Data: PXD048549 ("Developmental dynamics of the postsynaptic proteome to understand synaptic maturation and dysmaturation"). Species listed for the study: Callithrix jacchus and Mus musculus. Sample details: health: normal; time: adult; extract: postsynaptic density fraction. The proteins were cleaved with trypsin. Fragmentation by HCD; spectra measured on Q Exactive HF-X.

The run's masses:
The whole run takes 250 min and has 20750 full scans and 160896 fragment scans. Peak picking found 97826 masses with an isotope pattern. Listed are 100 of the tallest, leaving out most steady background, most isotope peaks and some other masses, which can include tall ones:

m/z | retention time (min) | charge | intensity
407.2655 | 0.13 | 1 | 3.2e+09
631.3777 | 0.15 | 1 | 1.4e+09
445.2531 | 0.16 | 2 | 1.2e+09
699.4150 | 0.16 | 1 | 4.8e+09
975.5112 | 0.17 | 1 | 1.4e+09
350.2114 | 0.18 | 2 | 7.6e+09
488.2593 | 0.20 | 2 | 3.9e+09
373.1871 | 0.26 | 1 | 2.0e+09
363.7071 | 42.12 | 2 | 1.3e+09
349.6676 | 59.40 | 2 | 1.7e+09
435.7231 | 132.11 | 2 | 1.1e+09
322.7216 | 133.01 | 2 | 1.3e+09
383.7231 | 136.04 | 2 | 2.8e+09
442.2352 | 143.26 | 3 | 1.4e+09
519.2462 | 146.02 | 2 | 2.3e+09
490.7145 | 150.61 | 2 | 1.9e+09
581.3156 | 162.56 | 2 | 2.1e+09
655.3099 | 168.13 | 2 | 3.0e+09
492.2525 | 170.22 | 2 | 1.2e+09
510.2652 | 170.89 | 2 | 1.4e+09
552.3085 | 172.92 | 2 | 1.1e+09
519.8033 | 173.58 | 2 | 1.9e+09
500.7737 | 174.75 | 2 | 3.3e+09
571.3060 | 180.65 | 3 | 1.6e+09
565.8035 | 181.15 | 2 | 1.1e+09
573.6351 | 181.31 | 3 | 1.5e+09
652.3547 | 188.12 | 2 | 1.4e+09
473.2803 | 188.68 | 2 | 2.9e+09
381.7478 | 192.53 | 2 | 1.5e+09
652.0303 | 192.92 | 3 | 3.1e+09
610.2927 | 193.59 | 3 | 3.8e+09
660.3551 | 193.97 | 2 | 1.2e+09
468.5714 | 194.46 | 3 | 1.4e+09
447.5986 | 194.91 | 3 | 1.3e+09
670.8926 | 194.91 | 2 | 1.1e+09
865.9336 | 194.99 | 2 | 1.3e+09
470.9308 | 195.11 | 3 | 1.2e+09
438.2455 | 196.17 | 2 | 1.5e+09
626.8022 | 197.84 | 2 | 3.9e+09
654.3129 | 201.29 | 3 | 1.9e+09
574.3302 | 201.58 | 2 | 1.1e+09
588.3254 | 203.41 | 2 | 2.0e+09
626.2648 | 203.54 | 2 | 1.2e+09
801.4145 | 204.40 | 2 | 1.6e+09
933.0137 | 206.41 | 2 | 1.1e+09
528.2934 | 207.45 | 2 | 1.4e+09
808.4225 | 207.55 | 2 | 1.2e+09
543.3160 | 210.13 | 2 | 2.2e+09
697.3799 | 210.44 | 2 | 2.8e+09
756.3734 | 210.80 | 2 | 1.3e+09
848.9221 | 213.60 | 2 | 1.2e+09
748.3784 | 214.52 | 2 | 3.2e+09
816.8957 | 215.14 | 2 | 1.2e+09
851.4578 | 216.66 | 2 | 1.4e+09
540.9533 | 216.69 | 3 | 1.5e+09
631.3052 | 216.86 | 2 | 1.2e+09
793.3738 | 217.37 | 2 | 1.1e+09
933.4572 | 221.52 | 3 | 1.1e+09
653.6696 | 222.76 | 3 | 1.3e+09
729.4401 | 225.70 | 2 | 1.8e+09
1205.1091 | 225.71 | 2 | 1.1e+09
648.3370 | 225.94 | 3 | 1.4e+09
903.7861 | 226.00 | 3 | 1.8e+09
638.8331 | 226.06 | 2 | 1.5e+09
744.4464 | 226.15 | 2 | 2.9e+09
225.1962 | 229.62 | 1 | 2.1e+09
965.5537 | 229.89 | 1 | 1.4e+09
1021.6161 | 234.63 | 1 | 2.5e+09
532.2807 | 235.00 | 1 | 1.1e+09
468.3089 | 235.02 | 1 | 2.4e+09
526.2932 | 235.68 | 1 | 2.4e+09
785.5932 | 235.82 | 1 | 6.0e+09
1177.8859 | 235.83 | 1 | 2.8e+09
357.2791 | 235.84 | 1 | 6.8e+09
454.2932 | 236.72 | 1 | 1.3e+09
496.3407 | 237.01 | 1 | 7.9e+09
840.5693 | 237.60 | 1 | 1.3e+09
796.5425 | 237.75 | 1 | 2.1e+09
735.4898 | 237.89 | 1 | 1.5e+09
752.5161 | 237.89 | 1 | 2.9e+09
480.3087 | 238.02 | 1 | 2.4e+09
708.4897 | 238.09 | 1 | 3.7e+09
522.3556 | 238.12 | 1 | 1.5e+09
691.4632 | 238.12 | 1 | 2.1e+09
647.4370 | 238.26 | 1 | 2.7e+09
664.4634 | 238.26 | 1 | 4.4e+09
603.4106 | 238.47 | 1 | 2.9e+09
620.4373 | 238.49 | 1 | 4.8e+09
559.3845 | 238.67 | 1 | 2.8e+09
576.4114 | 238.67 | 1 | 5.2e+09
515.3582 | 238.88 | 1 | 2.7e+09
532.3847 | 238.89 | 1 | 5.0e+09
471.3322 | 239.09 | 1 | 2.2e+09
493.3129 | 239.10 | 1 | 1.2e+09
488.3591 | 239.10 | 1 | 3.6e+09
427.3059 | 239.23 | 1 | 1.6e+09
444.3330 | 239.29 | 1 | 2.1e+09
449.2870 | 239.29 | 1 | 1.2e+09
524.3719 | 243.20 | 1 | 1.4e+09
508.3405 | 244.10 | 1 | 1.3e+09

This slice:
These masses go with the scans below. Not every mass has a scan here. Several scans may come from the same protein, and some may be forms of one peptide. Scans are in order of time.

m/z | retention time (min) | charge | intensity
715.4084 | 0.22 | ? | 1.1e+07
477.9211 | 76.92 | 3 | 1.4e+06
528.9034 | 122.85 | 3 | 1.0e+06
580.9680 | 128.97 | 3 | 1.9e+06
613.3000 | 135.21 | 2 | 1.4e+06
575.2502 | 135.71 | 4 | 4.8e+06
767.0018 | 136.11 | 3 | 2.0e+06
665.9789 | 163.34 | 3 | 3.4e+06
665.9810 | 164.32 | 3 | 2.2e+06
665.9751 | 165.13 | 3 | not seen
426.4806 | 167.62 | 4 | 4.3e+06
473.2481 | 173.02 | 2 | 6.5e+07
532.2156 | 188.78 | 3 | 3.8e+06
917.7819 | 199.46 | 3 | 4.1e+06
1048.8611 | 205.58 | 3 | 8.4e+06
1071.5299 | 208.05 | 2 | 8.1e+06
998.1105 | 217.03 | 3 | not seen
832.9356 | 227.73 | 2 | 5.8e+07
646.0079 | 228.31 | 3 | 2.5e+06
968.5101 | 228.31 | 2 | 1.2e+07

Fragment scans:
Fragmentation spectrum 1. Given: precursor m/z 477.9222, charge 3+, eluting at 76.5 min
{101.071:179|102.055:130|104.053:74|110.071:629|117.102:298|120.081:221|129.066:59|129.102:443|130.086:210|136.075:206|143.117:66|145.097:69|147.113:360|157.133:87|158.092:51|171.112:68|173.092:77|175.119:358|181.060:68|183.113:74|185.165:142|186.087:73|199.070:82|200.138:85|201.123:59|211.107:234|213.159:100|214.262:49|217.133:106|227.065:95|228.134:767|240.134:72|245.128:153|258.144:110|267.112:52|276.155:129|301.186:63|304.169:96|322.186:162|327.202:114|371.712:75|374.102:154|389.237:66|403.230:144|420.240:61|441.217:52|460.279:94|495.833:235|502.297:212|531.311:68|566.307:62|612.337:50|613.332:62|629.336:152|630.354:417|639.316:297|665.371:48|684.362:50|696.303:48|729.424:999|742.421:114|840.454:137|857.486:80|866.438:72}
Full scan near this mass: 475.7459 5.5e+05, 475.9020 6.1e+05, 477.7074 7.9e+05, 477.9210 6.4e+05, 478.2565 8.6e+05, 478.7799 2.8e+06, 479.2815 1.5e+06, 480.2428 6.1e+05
Plausible peptides: {"ALHPFVQPTHER": "70%"}
Assignments: {"101.071": "Imm-Q", "102.055": "Imm-E", "110.071": "Imm-H", "120.081": "Imm-F", "157.133": "a(2)", "158.092": "y(1)-NH3", "175.119": "y(1)", "304.169": "b(3)-H2O", "322.186": "b(3)", "441.217": "y(3)", "566.307": "b(5)", "639.316": "y(5)", "665.371": "b(6)", "866.438": "y(7)"}

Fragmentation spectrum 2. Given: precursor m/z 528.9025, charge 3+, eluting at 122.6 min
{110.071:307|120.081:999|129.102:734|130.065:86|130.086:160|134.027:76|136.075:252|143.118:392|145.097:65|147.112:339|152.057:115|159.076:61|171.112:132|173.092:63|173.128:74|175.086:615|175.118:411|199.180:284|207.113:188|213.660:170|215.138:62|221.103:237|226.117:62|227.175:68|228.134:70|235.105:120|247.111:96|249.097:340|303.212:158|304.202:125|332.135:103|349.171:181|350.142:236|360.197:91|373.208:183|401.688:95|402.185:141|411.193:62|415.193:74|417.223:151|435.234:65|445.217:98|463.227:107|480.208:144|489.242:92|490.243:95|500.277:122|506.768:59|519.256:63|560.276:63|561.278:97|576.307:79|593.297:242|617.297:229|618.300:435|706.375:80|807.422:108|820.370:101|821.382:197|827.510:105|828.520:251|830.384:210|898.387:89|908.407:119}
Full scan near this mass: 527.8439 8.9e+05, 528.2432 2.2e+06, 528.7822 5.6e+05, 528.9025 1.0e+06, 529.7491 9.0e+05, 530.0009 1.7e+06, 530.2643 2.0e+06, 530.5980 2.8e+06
Plausible peptides: {"AVGGIC[Carboxymethyl]QDYDSDKR": "90%"}
Assignments: {"136.075": "Imm-Y", "143.118": "a(2)", "171.112": "b(2)", "175.118": "y(1)", "228.134": "b(3)", "303.212": "y(2)", "898.387": "y(7)"}

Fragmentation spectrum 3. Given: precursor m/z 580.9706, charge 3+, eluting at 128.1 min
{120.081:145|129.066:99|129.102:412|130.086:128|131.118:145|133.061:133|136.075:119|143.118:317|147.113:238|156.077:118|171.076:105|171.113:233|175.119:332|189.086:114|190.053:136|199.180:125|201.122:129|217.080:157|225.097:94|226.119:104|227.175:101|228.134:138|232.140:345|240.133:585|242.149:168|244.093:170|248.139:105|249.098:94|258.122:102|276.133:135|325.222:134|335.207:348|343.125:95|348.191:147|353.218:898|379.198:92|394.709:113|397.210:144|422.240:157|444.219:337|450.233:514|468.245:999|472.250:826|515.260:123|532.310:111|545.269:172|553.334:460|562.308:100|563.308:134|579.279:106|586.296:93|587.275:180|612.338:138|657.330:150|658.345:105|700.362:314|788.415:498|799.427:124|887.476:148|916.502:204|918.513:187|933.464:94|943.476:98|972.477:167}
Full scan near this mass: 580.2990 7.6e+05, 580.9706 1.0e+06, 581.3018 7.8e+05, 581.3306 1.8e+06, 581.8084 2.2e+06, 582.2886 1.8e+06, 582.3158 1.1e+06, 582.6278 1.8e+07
Plausible peptides: {"GLVQENKGEQLTPDGR": "90%"}
Assignments: {"143.118": "a(2)", "171.113": "b(2)", "175.119": "y(1)", "232.140": "y(2)", "444.219": "y(4)", "545.269": "y(5)", "658.345": "y(6)", "972.477": "y(9)"}

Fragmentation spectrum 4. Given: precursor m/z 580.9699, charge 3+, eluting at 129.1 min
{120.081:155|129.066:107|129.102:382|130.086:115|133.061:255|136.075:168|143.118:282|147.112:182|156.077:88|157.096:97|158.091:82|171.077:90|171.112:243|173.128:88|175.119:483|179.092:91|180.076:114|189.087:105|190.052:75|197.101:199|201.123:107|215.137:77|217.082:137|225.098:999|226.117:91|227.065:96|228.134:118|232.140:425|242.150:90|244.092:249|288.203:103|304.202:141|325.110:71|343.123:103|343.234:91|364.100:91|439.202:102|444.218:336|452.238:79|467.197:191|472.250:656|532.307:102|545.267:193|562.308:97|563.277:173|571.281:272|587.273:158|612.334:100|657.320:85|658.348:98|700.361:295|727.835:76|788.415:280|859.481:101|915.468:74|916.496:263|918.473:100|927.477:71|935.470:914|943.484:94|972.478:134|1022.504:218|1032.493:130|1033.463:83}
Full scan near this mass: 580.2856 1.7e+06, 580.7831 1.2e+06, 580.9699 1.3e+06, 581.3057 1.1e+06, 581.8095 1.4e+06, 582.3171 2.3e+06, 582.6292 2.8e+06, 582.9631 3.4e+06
The same precursor as scan 3. Recurring here: that scan's b(2), y(1), y(2), y(4), y(5), y(6) and y(9).
Plausible peptides: {"GLVQENKGEQLTPDGR": "99%"}
Assignments: {"143.118": "a(2)", "158.091": "y(1)-NH3", "171.112": "b(2)", "175.119": "y(1)", "232.140": "y(2)", "444.218": "y(4)", "545.267": "y(5)", "658.348": "y(6)", "727.835": "y(13)-NH3++", "915.468": "y(8)", "972.478": "y(9)"}

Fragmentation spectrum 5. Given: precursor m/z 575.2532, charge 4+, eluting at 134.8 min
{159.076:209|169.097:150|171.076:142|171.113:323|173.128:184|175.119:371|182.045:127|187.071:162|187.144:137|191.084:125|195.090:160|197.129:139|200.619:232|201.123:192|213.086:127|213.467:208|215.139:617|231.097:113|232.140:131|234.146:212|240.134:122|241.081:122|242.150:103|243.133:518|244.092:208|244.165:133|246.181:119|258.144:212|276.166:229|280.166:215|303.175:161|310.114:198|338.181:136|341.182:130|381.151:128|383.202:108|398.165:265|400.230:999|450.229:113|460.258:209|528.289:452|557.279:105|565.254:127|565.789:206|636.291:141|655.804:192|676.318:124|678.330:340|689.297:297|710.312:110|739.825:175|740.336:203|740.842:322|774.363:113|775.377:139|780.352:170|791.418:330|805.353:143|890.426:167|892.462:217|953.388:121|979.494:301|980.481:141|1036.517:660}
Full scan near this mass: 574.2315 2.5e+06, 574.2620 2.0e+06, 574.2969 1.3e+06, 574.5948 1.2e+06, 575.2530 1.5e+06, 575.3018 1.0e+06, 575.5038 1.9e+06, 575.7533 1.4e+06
Plausible peptides: {"GDHASLENEKPGAGDMC[Carboxymethyl]GAPAGR": "99%"}
Assignments: {"175.119": "y(1)", "200.619": "y(4)++", "232.140": "y(2)", "240.134": "APA internal", "244.092": "AGD internal", "303.175": "y(3)", "310.114": "b(3)", "381.151": "b(4)", "383.202": "y(4)-NH3", "398.165": "PGAGD internal", "400.230": "y(4)", "528.289": "y(6)", "689.297": "y(7)", "710.312": "b(7)", "739.825": "b(15)++", "805.353": "b(16)++", "953.388": "b(9)"}

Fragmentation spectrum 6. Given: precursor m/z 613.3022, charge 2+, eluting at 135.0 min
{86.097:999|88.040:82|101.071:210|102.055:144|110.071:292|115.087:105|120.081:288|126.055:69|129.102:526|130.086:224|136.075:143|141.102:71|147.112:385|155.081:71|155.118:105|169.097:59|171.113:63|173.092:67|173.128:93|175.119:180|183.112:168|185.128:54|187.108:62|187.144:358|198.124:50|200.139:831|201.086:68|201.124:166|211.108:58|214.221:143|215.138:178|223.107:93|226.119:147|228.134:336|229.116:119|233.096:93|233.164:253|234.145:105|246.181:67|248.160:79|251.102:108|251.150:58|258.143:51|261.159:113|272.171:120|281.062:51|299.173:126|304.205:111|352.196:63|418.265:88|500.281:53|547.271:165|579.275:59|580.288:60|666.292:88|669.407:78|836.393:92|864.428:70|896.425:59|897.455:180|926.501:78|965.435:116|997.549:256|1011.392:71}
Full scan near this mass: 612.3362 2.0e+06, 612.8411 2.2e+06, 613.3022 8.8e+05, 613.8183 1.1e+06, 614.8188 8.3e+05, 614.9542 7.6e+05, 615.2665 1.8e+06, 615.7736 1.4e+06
Plausible peptides: {"IFEAVSTEDSK": "70%"}
Assignments: {"86.097": "Imm-L/I", "88.040": "Imm-D", "102.055": "Imm-E", "120.081": "Imm-F", "129.102": "y(1)-H2O", "130.086": "y(1)-NH3", "147.112": "y(1)", "233.164": "a(2)", "234.145": "y(2)", "258.143": "AVS internal", "261.159": "b(2)", "666.292": "y(6)", "836.393": "y(8)", "965.435": "y(9)"}

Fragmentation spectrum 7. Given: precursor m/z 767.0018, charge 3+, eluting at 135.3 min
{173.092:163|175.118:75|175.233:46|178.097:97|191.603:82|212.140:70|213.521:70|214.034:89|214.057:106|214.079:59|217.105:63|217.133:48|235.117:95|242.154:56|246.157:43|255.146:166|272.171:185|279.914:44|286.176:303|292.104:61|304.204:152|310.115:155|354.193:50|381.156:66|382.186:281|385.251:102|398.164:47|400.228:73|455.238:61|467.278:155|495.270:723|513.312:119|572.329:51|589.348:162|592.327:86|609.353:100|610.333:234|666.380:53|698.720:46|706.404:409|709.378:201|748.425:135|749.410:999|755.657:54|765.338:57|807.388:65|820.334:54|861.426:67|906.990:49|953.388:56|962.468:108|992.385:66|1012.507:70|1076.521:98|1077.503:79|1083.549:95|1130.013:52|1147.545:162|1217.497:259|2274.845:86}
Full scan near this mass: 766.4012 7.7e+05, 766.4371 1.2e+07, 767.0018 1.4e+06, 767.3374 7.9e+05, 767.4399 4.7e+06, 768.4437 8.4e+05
Plausible peptides: {"GDHASLENEKPGAGDMC[Carboxymethyl]GAPAGR as its M+1 isotope": "90%"}
Assignments: {"175.118": "y(1)", "292.104": "b(3)-H2O", "310.115": "b(3)", "400.228": "y(4)", "820.334": "y(8)", "953.388": "b(9)", "992.385": "y(10)", "1217.497": "y(13)"}

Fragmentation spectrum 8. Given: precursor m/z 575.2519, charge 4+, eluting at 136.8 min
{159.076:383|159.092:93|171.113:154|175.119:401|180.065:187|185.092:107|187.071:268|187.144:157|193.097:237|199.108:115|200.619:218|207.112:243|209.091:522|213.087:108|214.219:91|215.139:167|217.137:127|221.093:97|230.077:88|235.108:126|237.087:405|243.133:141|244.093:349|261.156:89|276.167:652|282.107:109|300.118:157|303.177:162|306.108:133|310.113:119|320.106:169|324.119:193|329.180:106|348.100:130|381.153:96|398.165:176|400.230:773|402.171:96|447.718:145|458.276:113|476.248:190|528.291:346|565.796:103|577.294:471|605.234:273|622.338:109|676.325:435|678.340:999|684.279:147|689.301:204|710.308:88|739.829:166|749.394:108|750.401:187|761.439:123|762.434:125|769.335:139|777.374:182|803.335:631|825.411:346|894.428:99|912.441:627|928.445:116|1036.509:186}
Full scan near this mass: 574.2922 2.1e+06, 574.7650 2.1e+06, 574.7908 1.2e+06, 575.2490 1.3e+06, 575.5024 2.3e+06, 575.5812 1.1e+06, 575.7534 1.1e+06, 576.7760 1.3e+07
Same precursor as scan 5, but 2 min later. Shared peaks include that scan's b(7), b(15)++, y(1), y(3), y(4), y(4)++, y(6) and y(7).
Plausible peptides: {"GDHASLENEKPGAGDMC[Carboxymethyl]GAPAGR": "90%"}
Assignments: {"175.119": "y(1)", "200.619": "y(4)++", "303.177": "y(3)", "310.113": "b(3)", "381.153": "b(4)", "400.230": "y(4)", "528.291": "y(6)", "689.301": "y(7)", "710.308": "b(7)", "739.829": "b(15)++"}

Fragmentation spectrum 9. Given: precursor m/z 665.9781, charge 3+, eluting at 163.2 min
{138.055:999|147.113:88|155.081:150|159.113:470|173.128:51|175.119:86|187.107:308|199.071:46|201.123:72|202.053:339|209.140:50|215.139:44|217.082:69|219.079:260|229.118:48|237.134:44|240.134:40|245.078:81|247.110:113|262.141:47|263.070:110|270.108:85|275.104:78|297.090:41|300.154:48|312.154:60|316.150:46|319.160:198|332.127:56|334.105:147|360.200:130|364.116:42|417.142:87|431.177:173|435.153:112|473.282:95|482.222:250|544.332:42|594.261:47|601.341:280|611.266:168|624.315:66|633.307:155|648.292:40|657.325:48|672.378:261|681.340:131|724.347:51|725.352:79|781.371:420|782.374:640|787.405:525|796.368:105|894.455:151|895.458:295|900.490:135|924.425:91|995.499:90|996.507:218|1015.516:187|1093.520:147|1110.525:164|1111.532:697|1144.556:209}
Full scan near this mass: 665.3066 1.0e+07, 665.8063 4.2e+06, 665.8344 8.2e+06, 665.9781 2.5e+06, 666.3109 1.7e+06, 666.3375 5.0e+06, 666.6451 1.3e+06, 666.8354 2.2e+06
Plausible peptides: {"LC[Carboxymethyl]GVGVEGEAVQN[Deamidated]GPAGHSR": "90%"}
Assignments: {"175.119": "y(1)", "247.110": "a(2)", "275.104": "b(2)", "332.127": "b(3)", "624.315": "y(6)", "681.340": "y(7)", "796.368": "y(8)", "924.425": "y(9)"}

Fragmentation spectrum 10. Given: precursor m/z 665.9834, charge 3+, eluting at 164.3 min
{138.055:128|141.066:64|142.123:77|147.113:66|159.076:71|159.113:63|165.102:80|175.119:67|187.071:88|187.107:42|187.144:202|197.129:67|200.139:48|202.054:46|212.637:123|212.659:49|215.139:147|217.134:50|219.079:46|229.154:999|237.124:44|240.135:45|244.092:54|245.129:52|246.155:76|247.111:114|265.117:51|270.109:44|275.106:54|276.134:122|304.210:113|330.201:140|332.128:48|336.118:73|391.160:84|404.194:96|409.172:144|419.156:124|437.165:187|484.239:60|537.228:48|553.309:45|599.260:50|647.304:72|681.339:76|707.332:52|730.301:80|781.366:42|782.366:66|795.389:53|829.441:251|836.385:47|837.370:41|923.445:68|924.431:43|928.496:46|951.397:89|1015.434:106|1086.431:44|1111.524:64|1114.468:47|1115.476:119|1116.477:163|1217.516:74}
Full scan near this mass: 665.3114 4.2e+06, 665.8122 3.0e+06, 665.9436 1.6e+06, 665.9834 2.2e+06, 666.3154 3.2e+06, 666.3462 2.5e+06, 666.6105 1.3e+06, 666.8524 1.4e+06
Plausible peptides: {"LC[Carboxymethyl]GVGVEGEAVQNGPAGHSR as its M+1 isotope": "85%"}
Assignments: {"175.119": "y(1)", "247.111": "a(2)", "275.106": "b(2)", "332.128": "b(3)", "681.339": "y(7)", "795.389": "y(8)", "923.445": "y(9)"}

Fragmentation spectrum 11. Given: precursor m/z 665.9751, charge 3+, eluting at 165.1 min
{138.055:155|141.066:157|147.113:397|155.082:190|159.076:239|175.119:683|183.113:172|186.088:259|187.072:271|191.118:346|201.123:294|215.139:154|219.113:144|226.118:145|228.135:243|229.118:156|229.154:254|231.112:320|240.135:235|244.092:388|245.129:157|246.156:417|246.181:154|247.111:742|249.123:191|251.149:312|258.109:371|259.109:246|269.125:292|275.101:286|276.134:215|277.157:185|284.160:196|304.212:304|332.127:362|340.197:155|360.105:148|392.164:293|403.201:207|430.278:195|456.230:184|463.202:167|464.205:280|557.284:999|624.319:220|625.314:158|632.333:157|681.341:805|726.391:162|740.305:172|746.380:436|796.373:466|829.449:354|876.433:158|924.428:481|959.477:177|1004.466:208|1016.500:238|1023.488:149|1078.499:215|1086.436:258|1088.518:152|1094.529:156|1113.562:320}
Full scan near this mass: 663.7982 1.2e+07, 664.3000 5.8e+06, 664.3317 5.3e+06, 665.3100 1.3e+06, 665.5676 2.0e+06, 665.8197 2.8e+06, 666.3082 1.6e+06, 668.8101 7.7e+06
Same precursor as scan 9, but 2 min later. Recurring here: that scan's b(2), b(3), y(1), y(6), y(7), y(8) and y(9).
Plausible peptides: {"LC[Carboxymethyl]GVGVEGEAVQN[Deamidated]GPAGHSR": "99%"}
Assignments: {"175.119": "y(1)", "226.118": "GPA internal", "247.111": "a(2)", "258.109": "GEA internal", "275.101": "b(2)", "332.127": "b(3)", "456.230": "y(4)", "624.319": "y(6)", "681.341": "y(7)", "796.373": "y(8)", "924.428": "y(9)", "1023.488": "y(10)", "1094.529": "y(11)"}

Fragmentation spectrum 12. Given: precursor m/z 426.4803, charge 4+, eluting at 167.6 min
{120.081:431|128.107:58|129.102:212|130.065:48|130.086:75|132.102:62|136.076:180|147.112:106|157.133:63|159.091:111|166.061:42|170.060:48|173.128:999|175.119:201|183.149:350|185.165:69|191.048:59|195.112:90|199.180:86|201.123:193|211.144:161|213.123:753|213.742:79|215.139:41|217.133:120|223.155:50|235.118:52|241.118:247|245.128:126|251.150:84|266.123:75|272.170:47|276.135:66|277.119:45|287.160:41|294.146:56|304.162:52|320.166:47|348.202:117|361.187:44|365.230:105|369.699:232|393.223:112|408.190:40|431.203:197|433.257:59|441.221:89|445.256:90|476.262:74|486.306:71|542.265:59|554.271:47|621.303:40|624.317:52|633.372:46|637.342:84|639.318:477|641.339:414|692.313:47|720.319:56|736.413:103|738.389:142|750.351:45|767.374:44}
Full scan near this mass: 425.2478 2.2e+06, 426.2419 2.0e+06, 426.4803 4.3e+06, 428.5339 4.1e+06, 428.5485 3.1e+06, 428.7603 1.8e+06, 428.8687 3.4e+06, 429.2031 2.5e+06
Plausible peptides: {"SLAALHPFVQPTHER": "99%"}
Assignments: {"120.081": "Imm-F", "173.128": "a(2)", "175.119": "y(1)", "201.123": "b(2)", "304.162": "y(2)", "320.166": "y(5)++", "348.202": "LHP internal", "393.223": "AALH internal", "441.221": "y(3)", "542.265": "y(4)", "621.303": "y(5)-H2O", "624.317": "y(10)++", "639.318": "y(5)", "750.351": "y(6)-NH3", "767.374": "y(6)"}

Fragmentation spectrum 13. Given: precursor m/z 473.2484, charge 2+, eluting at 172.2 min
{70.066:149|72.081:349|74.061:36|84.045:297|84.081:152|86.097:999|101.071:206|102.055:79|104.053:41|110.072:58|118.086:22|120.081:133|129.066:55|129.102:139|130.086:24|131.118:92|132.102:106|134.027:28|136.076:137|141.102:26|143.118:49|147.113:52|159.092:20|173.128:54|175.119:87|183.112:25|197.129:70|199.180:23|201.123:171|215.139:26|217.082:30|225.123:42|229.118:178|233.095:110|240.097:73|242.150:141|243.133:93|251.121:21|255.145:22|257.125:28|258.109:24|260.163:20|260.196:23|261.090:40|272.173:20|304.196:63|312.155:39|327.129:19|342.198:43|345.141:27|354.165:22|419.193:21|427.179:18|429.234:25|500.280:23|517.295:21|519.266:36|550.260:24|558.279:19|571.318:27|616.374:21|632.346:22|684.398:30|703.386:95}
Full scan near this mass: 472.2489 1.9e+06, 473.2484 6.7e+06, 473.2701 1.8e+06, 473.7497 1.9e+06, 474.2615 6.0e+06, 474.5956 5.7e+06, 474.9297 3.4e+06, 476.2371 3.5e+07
Plausible peptides: {"C[Carboxymethyl]VLAEVPR as its M+1 isotope": "60%"}
Assignments: {"70.066": "Imm-P", "72.081": "Imm-V", "84.045": "Imm-E-H2O", "86.097": "Imm-L/I", "102.055": "Imm-E", "134.027": "a(1)", "175.119": "y(1)", "233.095": "a(2)", "255.145": "y(2)-NH3", "261.090": "b(2)", "272.173": "y(2)", "500.280": "y(4)", "571.318": "y(5)", "684.398": "y(6)"}

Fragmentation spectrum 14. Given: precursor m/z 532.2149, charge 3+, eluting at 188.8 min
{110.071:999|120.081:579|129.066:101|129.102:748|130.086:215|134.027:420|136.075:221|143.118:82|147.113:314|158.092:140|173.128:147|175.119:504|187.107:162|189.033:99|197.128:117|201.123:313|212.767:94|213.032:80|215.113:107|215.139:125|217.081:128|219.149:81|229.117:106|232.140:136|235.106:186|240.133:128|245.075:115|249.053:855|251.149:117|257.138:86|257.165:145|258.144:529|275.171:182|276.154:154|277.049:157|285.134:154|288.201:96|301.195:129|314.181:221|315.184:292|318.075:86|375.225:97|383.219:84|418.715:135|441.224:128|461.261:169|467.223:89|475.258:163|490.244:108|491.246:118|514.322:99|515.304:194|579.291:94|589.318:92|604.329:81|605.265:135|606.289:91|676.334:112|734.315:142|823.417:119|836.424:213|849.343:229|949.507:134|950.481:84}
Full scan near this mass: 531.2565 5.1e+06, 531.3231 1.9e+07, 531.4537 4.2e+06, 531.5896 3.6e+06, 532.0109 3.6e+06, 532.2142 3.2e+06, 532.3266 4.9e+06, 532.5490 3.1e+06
Plausible peptides: {"DC[Carboxymethyl]C[Carboxymethyl]SSLEHLTDQK": "99%"}
Assignments: {"110.071": "Imm-H", "129.102": "y(1)-H2O", "130.086": "y(1)-NH3", "147.113": "y(1)", "249.053": "a(2)", "258.144": "y(2)-NH3", "275.171": "y(2)", "277.049": "b(2)", "467.223": "SLEH internal", "491.246": "y(4)", "579.291": "y(10)++", "604.329": "y(5)"}

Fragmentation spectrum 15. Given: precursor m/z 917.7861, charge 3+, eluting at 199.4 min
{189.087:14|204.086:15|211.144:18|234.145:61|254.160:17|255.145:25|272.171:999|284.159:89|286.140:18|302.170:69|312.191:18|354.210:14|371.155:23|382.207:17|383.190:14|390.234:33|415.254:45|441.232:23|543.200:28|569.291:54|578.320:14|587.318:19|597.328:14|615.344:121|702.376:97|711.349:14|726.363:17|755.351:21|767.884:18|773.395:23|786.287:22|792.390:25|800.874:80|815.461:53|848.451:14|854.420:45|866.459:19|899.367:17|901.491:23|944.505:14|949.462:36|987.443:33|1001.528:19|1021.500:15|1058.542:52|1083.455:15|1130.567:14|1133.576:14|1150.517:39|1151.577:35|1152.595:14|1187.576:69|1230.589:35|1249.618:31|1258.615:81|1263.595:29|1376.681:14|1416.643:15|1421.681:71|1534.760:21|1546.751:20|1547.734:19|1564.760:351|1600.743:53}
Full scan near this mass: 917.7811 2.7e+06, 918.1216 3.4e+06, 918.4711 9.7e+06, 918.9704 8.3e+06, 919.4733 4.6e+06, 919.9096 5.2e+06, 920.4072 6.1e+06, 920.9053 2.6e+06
Plausible peptides: {"GEVPITEQPSLPSGEGDGGELSPQGVSK": "70%", "GEVPITEQPSLPSGEGDGGEISPQGVSK": "30%"}
Assignments (top candidate): {"234.145": "y(2)", "286.140": "b(3)", "312.191": "PIT internal", "371.155": "PSGE internal", "382.207": "PQGV internal", "383.190": "b(4)", "390.234": "y(4)", "441.232": "PITE internal", "543.200": "PSGEGD internal", "569.291": "PITEQ internal", "597.328": "b(6)", "615.344": "y(6)", "702.376": "y(7)", "726.363": "b(7)", "800.874": "y(17)++", "815.461": "y(8)", "854.420": "b(8)", "944.505": "y(9)", "949.462": "y(20)++", "1001.528": "y(10)", "1058.542": "y(11)", "1133.576": "b(11)-H2O", "1151.577": "b(11)", "1230.589": "y(13)", "1416.643": "y(15)", "1600.743": "y(17)"}

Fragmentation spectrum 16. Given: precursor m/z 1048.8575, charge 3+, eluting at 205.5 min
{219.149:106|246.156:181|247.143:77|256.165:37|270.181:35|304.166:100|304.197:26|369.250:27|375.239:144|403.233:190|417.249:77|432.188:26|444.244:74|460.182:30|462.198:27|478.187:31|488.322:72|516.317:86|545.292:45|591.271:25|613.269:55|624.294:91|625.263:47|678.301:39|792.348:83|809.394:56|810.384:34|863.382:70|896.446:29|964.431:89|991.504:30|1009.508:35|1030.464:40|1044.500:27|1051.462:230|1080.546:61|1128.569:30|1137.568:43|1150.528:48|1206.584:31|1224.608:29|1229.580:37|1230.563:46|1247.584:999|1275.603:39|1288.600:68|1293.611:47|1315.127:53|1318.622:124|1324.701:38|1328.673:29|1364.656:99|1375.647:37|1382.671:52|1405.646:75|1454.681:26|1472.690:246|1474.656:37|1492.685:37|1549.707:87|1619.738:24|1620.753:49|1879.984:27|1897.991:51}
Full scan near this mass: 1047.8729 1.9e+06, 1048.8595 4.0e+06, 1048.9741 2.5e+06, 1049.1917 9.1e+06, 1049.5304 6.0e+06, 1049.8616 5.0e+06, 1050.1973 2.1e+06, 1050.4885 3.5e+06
Plausible peptides: {"FVGVIPQYHSPVSLAGSSAPVSTANSTEDAR": "99%"}
Assignments: {"219.149": "a(2)", "246.156": "y(2)", "247.143": "b(2)", "256.165": "VGV internal", "270.181": "GVI internal", "304.166": "b(3)", "369.250": "VGVI internal", "375.239": "a(4)", "403.233": "b(4)", "488.322": "a(5)", "516.317": "b(5)", "591.271": "y(5)", "613.269": "PQYHS internal", "624.294": "y(12)++", "678.301": "y(6)", "792.348": "y(7)", "863.382": "y(8)", "964.431": "y(9)", "1051.462": "y(10)", "1128.569": "b(10)", "1150.528": "y(11)", "1229.580": "y(12)-H2O", "1230.563": "y(12)-NH3", "1247.584": "y(12)", "1315.127": "y(26)++", "1318.622": "y(13)", "1324.701": "b(12)", "1405.646": "y(14)", "1492.685": "y(15)", "1549.707": "y(16)", "1620.753": "y(17)", "1879.984": "b(19)-H2O", "1897.991": "b(19)"}

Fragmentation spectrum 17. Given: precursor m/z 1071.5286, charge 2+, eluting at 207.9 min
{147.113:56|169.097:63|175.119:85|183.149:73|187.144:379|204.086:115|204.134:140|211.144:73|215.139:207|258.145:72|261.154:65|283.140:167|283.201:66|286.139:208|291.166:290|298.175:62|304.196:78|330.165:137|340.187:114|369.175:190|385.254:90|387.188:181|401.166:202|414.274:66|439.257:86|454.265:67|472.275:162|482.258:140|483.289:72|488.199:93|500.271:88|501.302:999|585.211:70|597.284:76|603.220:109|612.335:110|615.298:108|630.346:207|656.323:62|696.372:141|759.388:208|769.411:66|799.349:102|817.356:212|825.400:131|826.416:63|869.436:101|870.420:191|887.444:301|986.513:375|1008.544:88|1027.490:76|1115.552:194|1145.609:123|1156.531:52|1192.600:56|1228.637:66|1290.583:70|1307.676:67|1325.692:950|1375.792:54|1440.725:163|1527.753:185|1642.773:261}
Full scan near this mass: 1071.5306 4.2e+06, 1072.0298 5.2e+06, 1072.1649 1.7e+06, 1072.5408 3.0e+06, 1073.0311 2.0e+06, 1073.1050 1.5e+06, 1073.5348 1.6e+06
Plausible peptides: {"TLDGLDSDPLEVQEEPLSGK": "99%"}
Assignments: {"147.113": "y(1)", "183.149": "PL-CO internal", "187.144": "a(2)", "204.134": "y(2)", "211.144": "PL internal", "215.139": "b(2)", "258.145": "LSG internal", "286.139": "LDG internal", "291.166": "y(3)", "298.175": "PLS internal", "330.165": "b(3)", "340.187": "PLE internal", "369.175": "b(4)-H2O", "387.188": "b(4)", "401.166": "DGLD internal", "439.257": "PLEV internal", "472.275": "a(5)", "482.258": "b(5)-H2O", "483.289": "y(5)-H2O", "500.271": "b(5)", "501.302": "y(5)", "597.284": "b(6)-H2O", "612.335": "y(6)-H2O", "615.298": "b(6)", "630.346": "y(6)", "759.388": "y(7)", "799.349": "b(8)-H2O", "817.356": "b(8)", "869.436": "y(8)-H2O", "870.420": "y(8)-NH3", "887.444": "y(8)", "986.513": "y(9)", "1027.490": "b(10)", "1115.552": "y(10)", "1156.531": "b(11)", "1228.637": "y(11)", "1307.676": "y(12)-H2O", "1325.692": "y(12)", "1440.725": "y(13)", "1527.753": "y(14)", "1642.773": "y(15)"}

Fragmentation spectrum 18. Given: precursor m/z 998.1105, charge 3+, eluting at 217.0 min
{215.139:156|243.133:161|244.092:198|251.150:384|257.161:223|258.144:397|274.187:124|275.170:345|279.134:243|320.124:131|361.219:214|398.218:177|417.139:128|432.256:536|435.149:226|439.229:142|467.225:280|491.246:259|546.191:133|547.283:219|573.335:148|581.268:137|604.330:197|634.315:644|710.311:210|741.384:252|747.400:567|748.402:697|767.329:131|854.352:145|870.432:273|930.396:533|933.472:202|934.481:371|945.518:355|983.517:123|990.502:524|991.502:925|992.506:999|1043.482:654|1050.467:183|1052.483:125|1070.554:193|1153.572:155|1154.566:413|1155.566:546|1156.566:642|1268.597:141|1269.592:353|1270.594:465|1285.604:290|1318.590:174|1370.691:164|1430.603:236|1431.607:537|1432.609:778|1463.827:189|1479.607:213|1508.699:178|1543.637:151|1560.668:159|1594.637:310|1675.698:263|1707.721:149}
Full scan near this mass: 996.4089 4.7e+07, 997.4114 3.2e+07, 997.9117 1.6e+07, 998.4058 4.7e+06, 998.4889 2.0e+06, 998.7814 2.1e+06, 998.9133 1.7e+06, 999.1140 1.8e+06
Against scan 14, this peptide measures about 1397.69 Da heavier. The peaks in common include scan 14's y(2), y(4) and y(5).
Plausible peptides: {"TDLHNEGYILELDC[Carboxymethyl]C[Carboxymethyl]SSLEHLTDQK": "99%"}
Assignments: {"257.161": "y(2)-H2O", "258.144": "y(2)-NH3", "275.170": "y(2)", "439.229": "a(4)", "467.225": "b(4)", "491.246": "y(4)", "581.268": "b(5)", "604.330": "y(5)", "710.311": "b(6)", "741.384": "y(6)", "767.329": "b(7)", "870.432": "y(7)", "930.396": "b(8)", "983.517": "y(8)", "1043.482": "b(9)", "1070.554": "y(9)", "1156.566": "b(10)", "1285.604": "b(11)", "1318.590": "y(11)", "1479.607": "y(12)", "1594.637": "y(13)", "1707.721": "y(14)"}

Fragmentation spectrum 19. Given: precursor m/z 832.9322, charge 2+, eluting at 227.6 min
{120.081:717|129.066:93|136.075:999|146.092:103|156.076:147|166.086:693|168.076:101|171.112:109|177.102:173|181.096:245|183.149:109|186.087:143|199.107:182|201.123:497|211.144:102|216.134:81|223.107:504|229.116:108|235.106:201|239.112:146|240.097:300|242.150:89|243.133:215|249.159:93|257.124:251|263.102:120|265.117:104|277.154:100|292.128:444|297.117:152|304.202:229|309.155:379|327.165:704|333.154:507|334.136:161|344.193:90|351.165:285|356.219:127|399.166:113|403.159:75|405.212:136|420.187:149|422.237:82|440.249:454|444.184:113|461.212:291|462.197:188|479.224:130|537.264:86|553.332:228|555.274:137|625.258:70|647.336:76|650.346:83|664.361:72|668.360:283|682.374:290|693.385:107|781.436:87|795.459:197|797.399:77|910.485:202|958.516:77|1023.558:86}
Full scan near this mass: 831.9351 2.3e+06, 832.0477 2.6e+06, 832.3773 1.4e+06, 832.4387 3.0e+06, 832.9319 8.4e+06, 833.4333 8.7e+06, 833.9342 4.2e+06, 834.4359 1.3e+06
Plausible peptides: {"DLPTQLLELYQQGF": "99%"}
Assignments: {"120.081": "Imm-F", "136.075": "Imm-Y", "166.086": "y(1)", "201.123": "a(2)", "223.107": "y(2)", "229.116": "b(2)", "309.155": "PTQ-H2O internal", "327.165": "PTQ internal", "333.154": "y(3)-H2O", "334.136": "y(3)-NH3", "351.165": "y(3)", "356.219": "LLE internal", "405.212": "LYQ internal", "420.187": "YQQ internal", "440.249": "LPTQ internal", "461.212": "y(4)-H2O", "462.197": "y(4)-NH3", "479.224": "y(4)", "537.264": "b(5)-H2O", "553.332": "PTQLL internal", "555.274": "b(5)", "625.258": "y(5)-NH3", "650.346": "b(6)-H2O", "668.360": "b(6)", "682.374": "PTQLLE internal", "781.436": "b(7)", "910.485": "b(8)", "1023.558": "b(9)"}

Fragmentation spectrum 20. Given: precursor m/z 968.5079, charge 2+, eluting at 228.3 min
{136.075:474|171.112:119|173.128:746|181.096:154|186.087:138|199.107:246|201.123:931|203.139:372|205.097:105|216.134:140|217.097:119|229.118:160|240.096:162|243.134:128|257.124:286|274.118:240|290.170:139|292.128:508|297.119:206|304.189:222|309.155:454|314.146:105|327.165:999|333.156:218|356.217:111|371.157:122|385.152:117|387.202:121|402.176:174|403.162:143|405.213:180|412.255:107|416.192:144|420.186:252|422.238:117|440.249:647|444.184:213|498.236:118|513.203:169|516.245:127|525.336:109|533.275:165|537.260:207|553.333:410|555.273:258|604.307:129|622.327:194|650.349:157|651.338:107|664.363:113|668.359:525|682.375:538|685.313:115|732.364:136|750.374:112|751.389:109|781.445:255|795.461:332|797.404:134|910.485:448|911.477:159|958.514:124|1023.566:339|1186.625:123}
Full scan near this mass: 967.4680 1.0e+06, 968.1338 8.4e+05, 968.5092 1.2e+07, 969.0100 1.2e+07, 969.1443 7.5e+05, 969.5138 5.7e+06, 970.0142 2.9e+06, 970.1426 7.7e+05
Relative to scan 19, this peptide measures about 271.15 Da heavier. The peaks in common include that scan's b(2), b(5), b(6), b(7), b(8) and b(9). Shifted by that mass: scan 19's y(4) to 750.374 (y(7) here).
Plausible peptides: {"DLPTQLLELYQQGFSLA": "99%"}
Assignments: {"136.075": "Imm-Y", "201.123": "a(2)", "203.139": "y(2)", "229.118": "b(2)", "274.118": "GFS-H2O internal", "290.170": "y(3)", "292.128": "GFS internal", "309.155": "PTQ-H2O internal", "314.146": "QQG internal", "327.165": "PTQ internal", "333.156": "QGF internal", "356.217": "LLE internal", "405.213": "LYQ internal", "420.186": "YQQ internal", "440.249": "LPTQ internal", "537.260": "b(5)-H2O", "553.333": "PTQLL internal", "555.273": "b(5)", "604.307": "y(6)-H2O", "650.349": "b(6)-H2O", "651.338": "b(6)-NH3", "668.359": "b(6)", "682.375": "PTQLLE internal", "732.364": "y(7)-H2O", "750.374": "y(7)", "781.445": "b(7)", "910.485": "b(8)", "1023.566": "b(9)", "1186.625": "b(10)"}

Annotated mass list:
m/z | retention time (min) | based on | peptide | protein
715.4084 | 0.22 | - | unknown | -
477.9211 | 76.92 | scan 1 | ALHPFVQPTHER (uncertain) | RFTN1, if the peptide is right
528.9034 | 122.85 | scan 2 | AVGGIC[Carboxymethyl]QDYDSDKR | CPNE6
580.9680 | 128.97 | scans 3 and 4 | GLVQENKGEQLTPDGR | RFTN1
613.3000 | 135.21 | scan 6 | IFEAVSTEDSK (uncertain) | RFTN1, if the peptide is right
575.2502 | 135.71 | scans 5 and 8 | GDHASLENEKPGAGDMC[Carboxymethyl]GAPAGR | RFTN1
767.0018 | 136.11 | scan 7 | GDHASLENEKPGAGDMC[Carboxymethyl]GAPAGR as its M+1 isotope | RFTN1
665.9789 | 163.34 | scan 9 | LC[Carboxymethyl]GVGVEGEAVQN[Deamidated]GPAGHSR | RFTN1
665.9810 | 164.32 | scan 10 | LC[Carboxymethyl]GVGVEGEAVQNGPAGHSR as its M+1 isotope | RFTN1
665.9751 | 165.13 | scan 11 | LC[Carboxymethyl]GVGVEGEAVQN[Deamidated]GPAGHSR | RFTN1
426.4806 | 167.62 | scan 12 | SLAALHPFVQPTHER | RFTN1
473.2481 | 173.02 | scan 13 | C[Carboxymethyl]VLAEVPR as its M+1 isotope (uncertain) | CPNE6, if the peptide is right
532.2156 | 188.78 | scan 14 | DC[Carboxymethyl]C[Carboxymethyl]SSLEHLTDQK | RFTN1
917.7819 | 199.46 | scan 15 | GEVPITEQPSLPSGEGDGGELSPQGVSK (I or L uncertain) | RFTN1
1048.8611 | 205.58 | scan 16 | FVGVIPQYHSPVSLAGSSAPVSTANSTEDAR | RFTN1
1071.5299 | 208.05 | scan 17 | TLDGLDSDPLEVQEEPLSGK | RFTN1
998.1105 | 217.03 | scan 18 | TDLHNEGYILELDC[Carboxymethyl]C[Carboxymethyl]SSLEHLTDQK | RFTN1
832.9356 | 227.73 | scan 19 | DLPTQLLELYQQGF | RFTN1
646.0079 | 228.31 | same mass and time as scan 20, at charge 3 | DLPTQLLELYQQGFSLA | RFTN1
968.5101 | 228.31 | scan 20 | DLPTQLLELYQQGFSLA | RFTN1

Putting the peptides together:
- Scans 3, 4, 5, 7, 8, 9, 10, 11, 12, 14, 15, 16, 17, 18, 19 and 20: 11 peptides of Raftlin (RFTN1, U3BRQ9). These scans cover residues 64-92, 115-139, 158-188, 195-217, 229-276 and 510-545 of its 578 residues. Scans 1 and 6 may belong here too.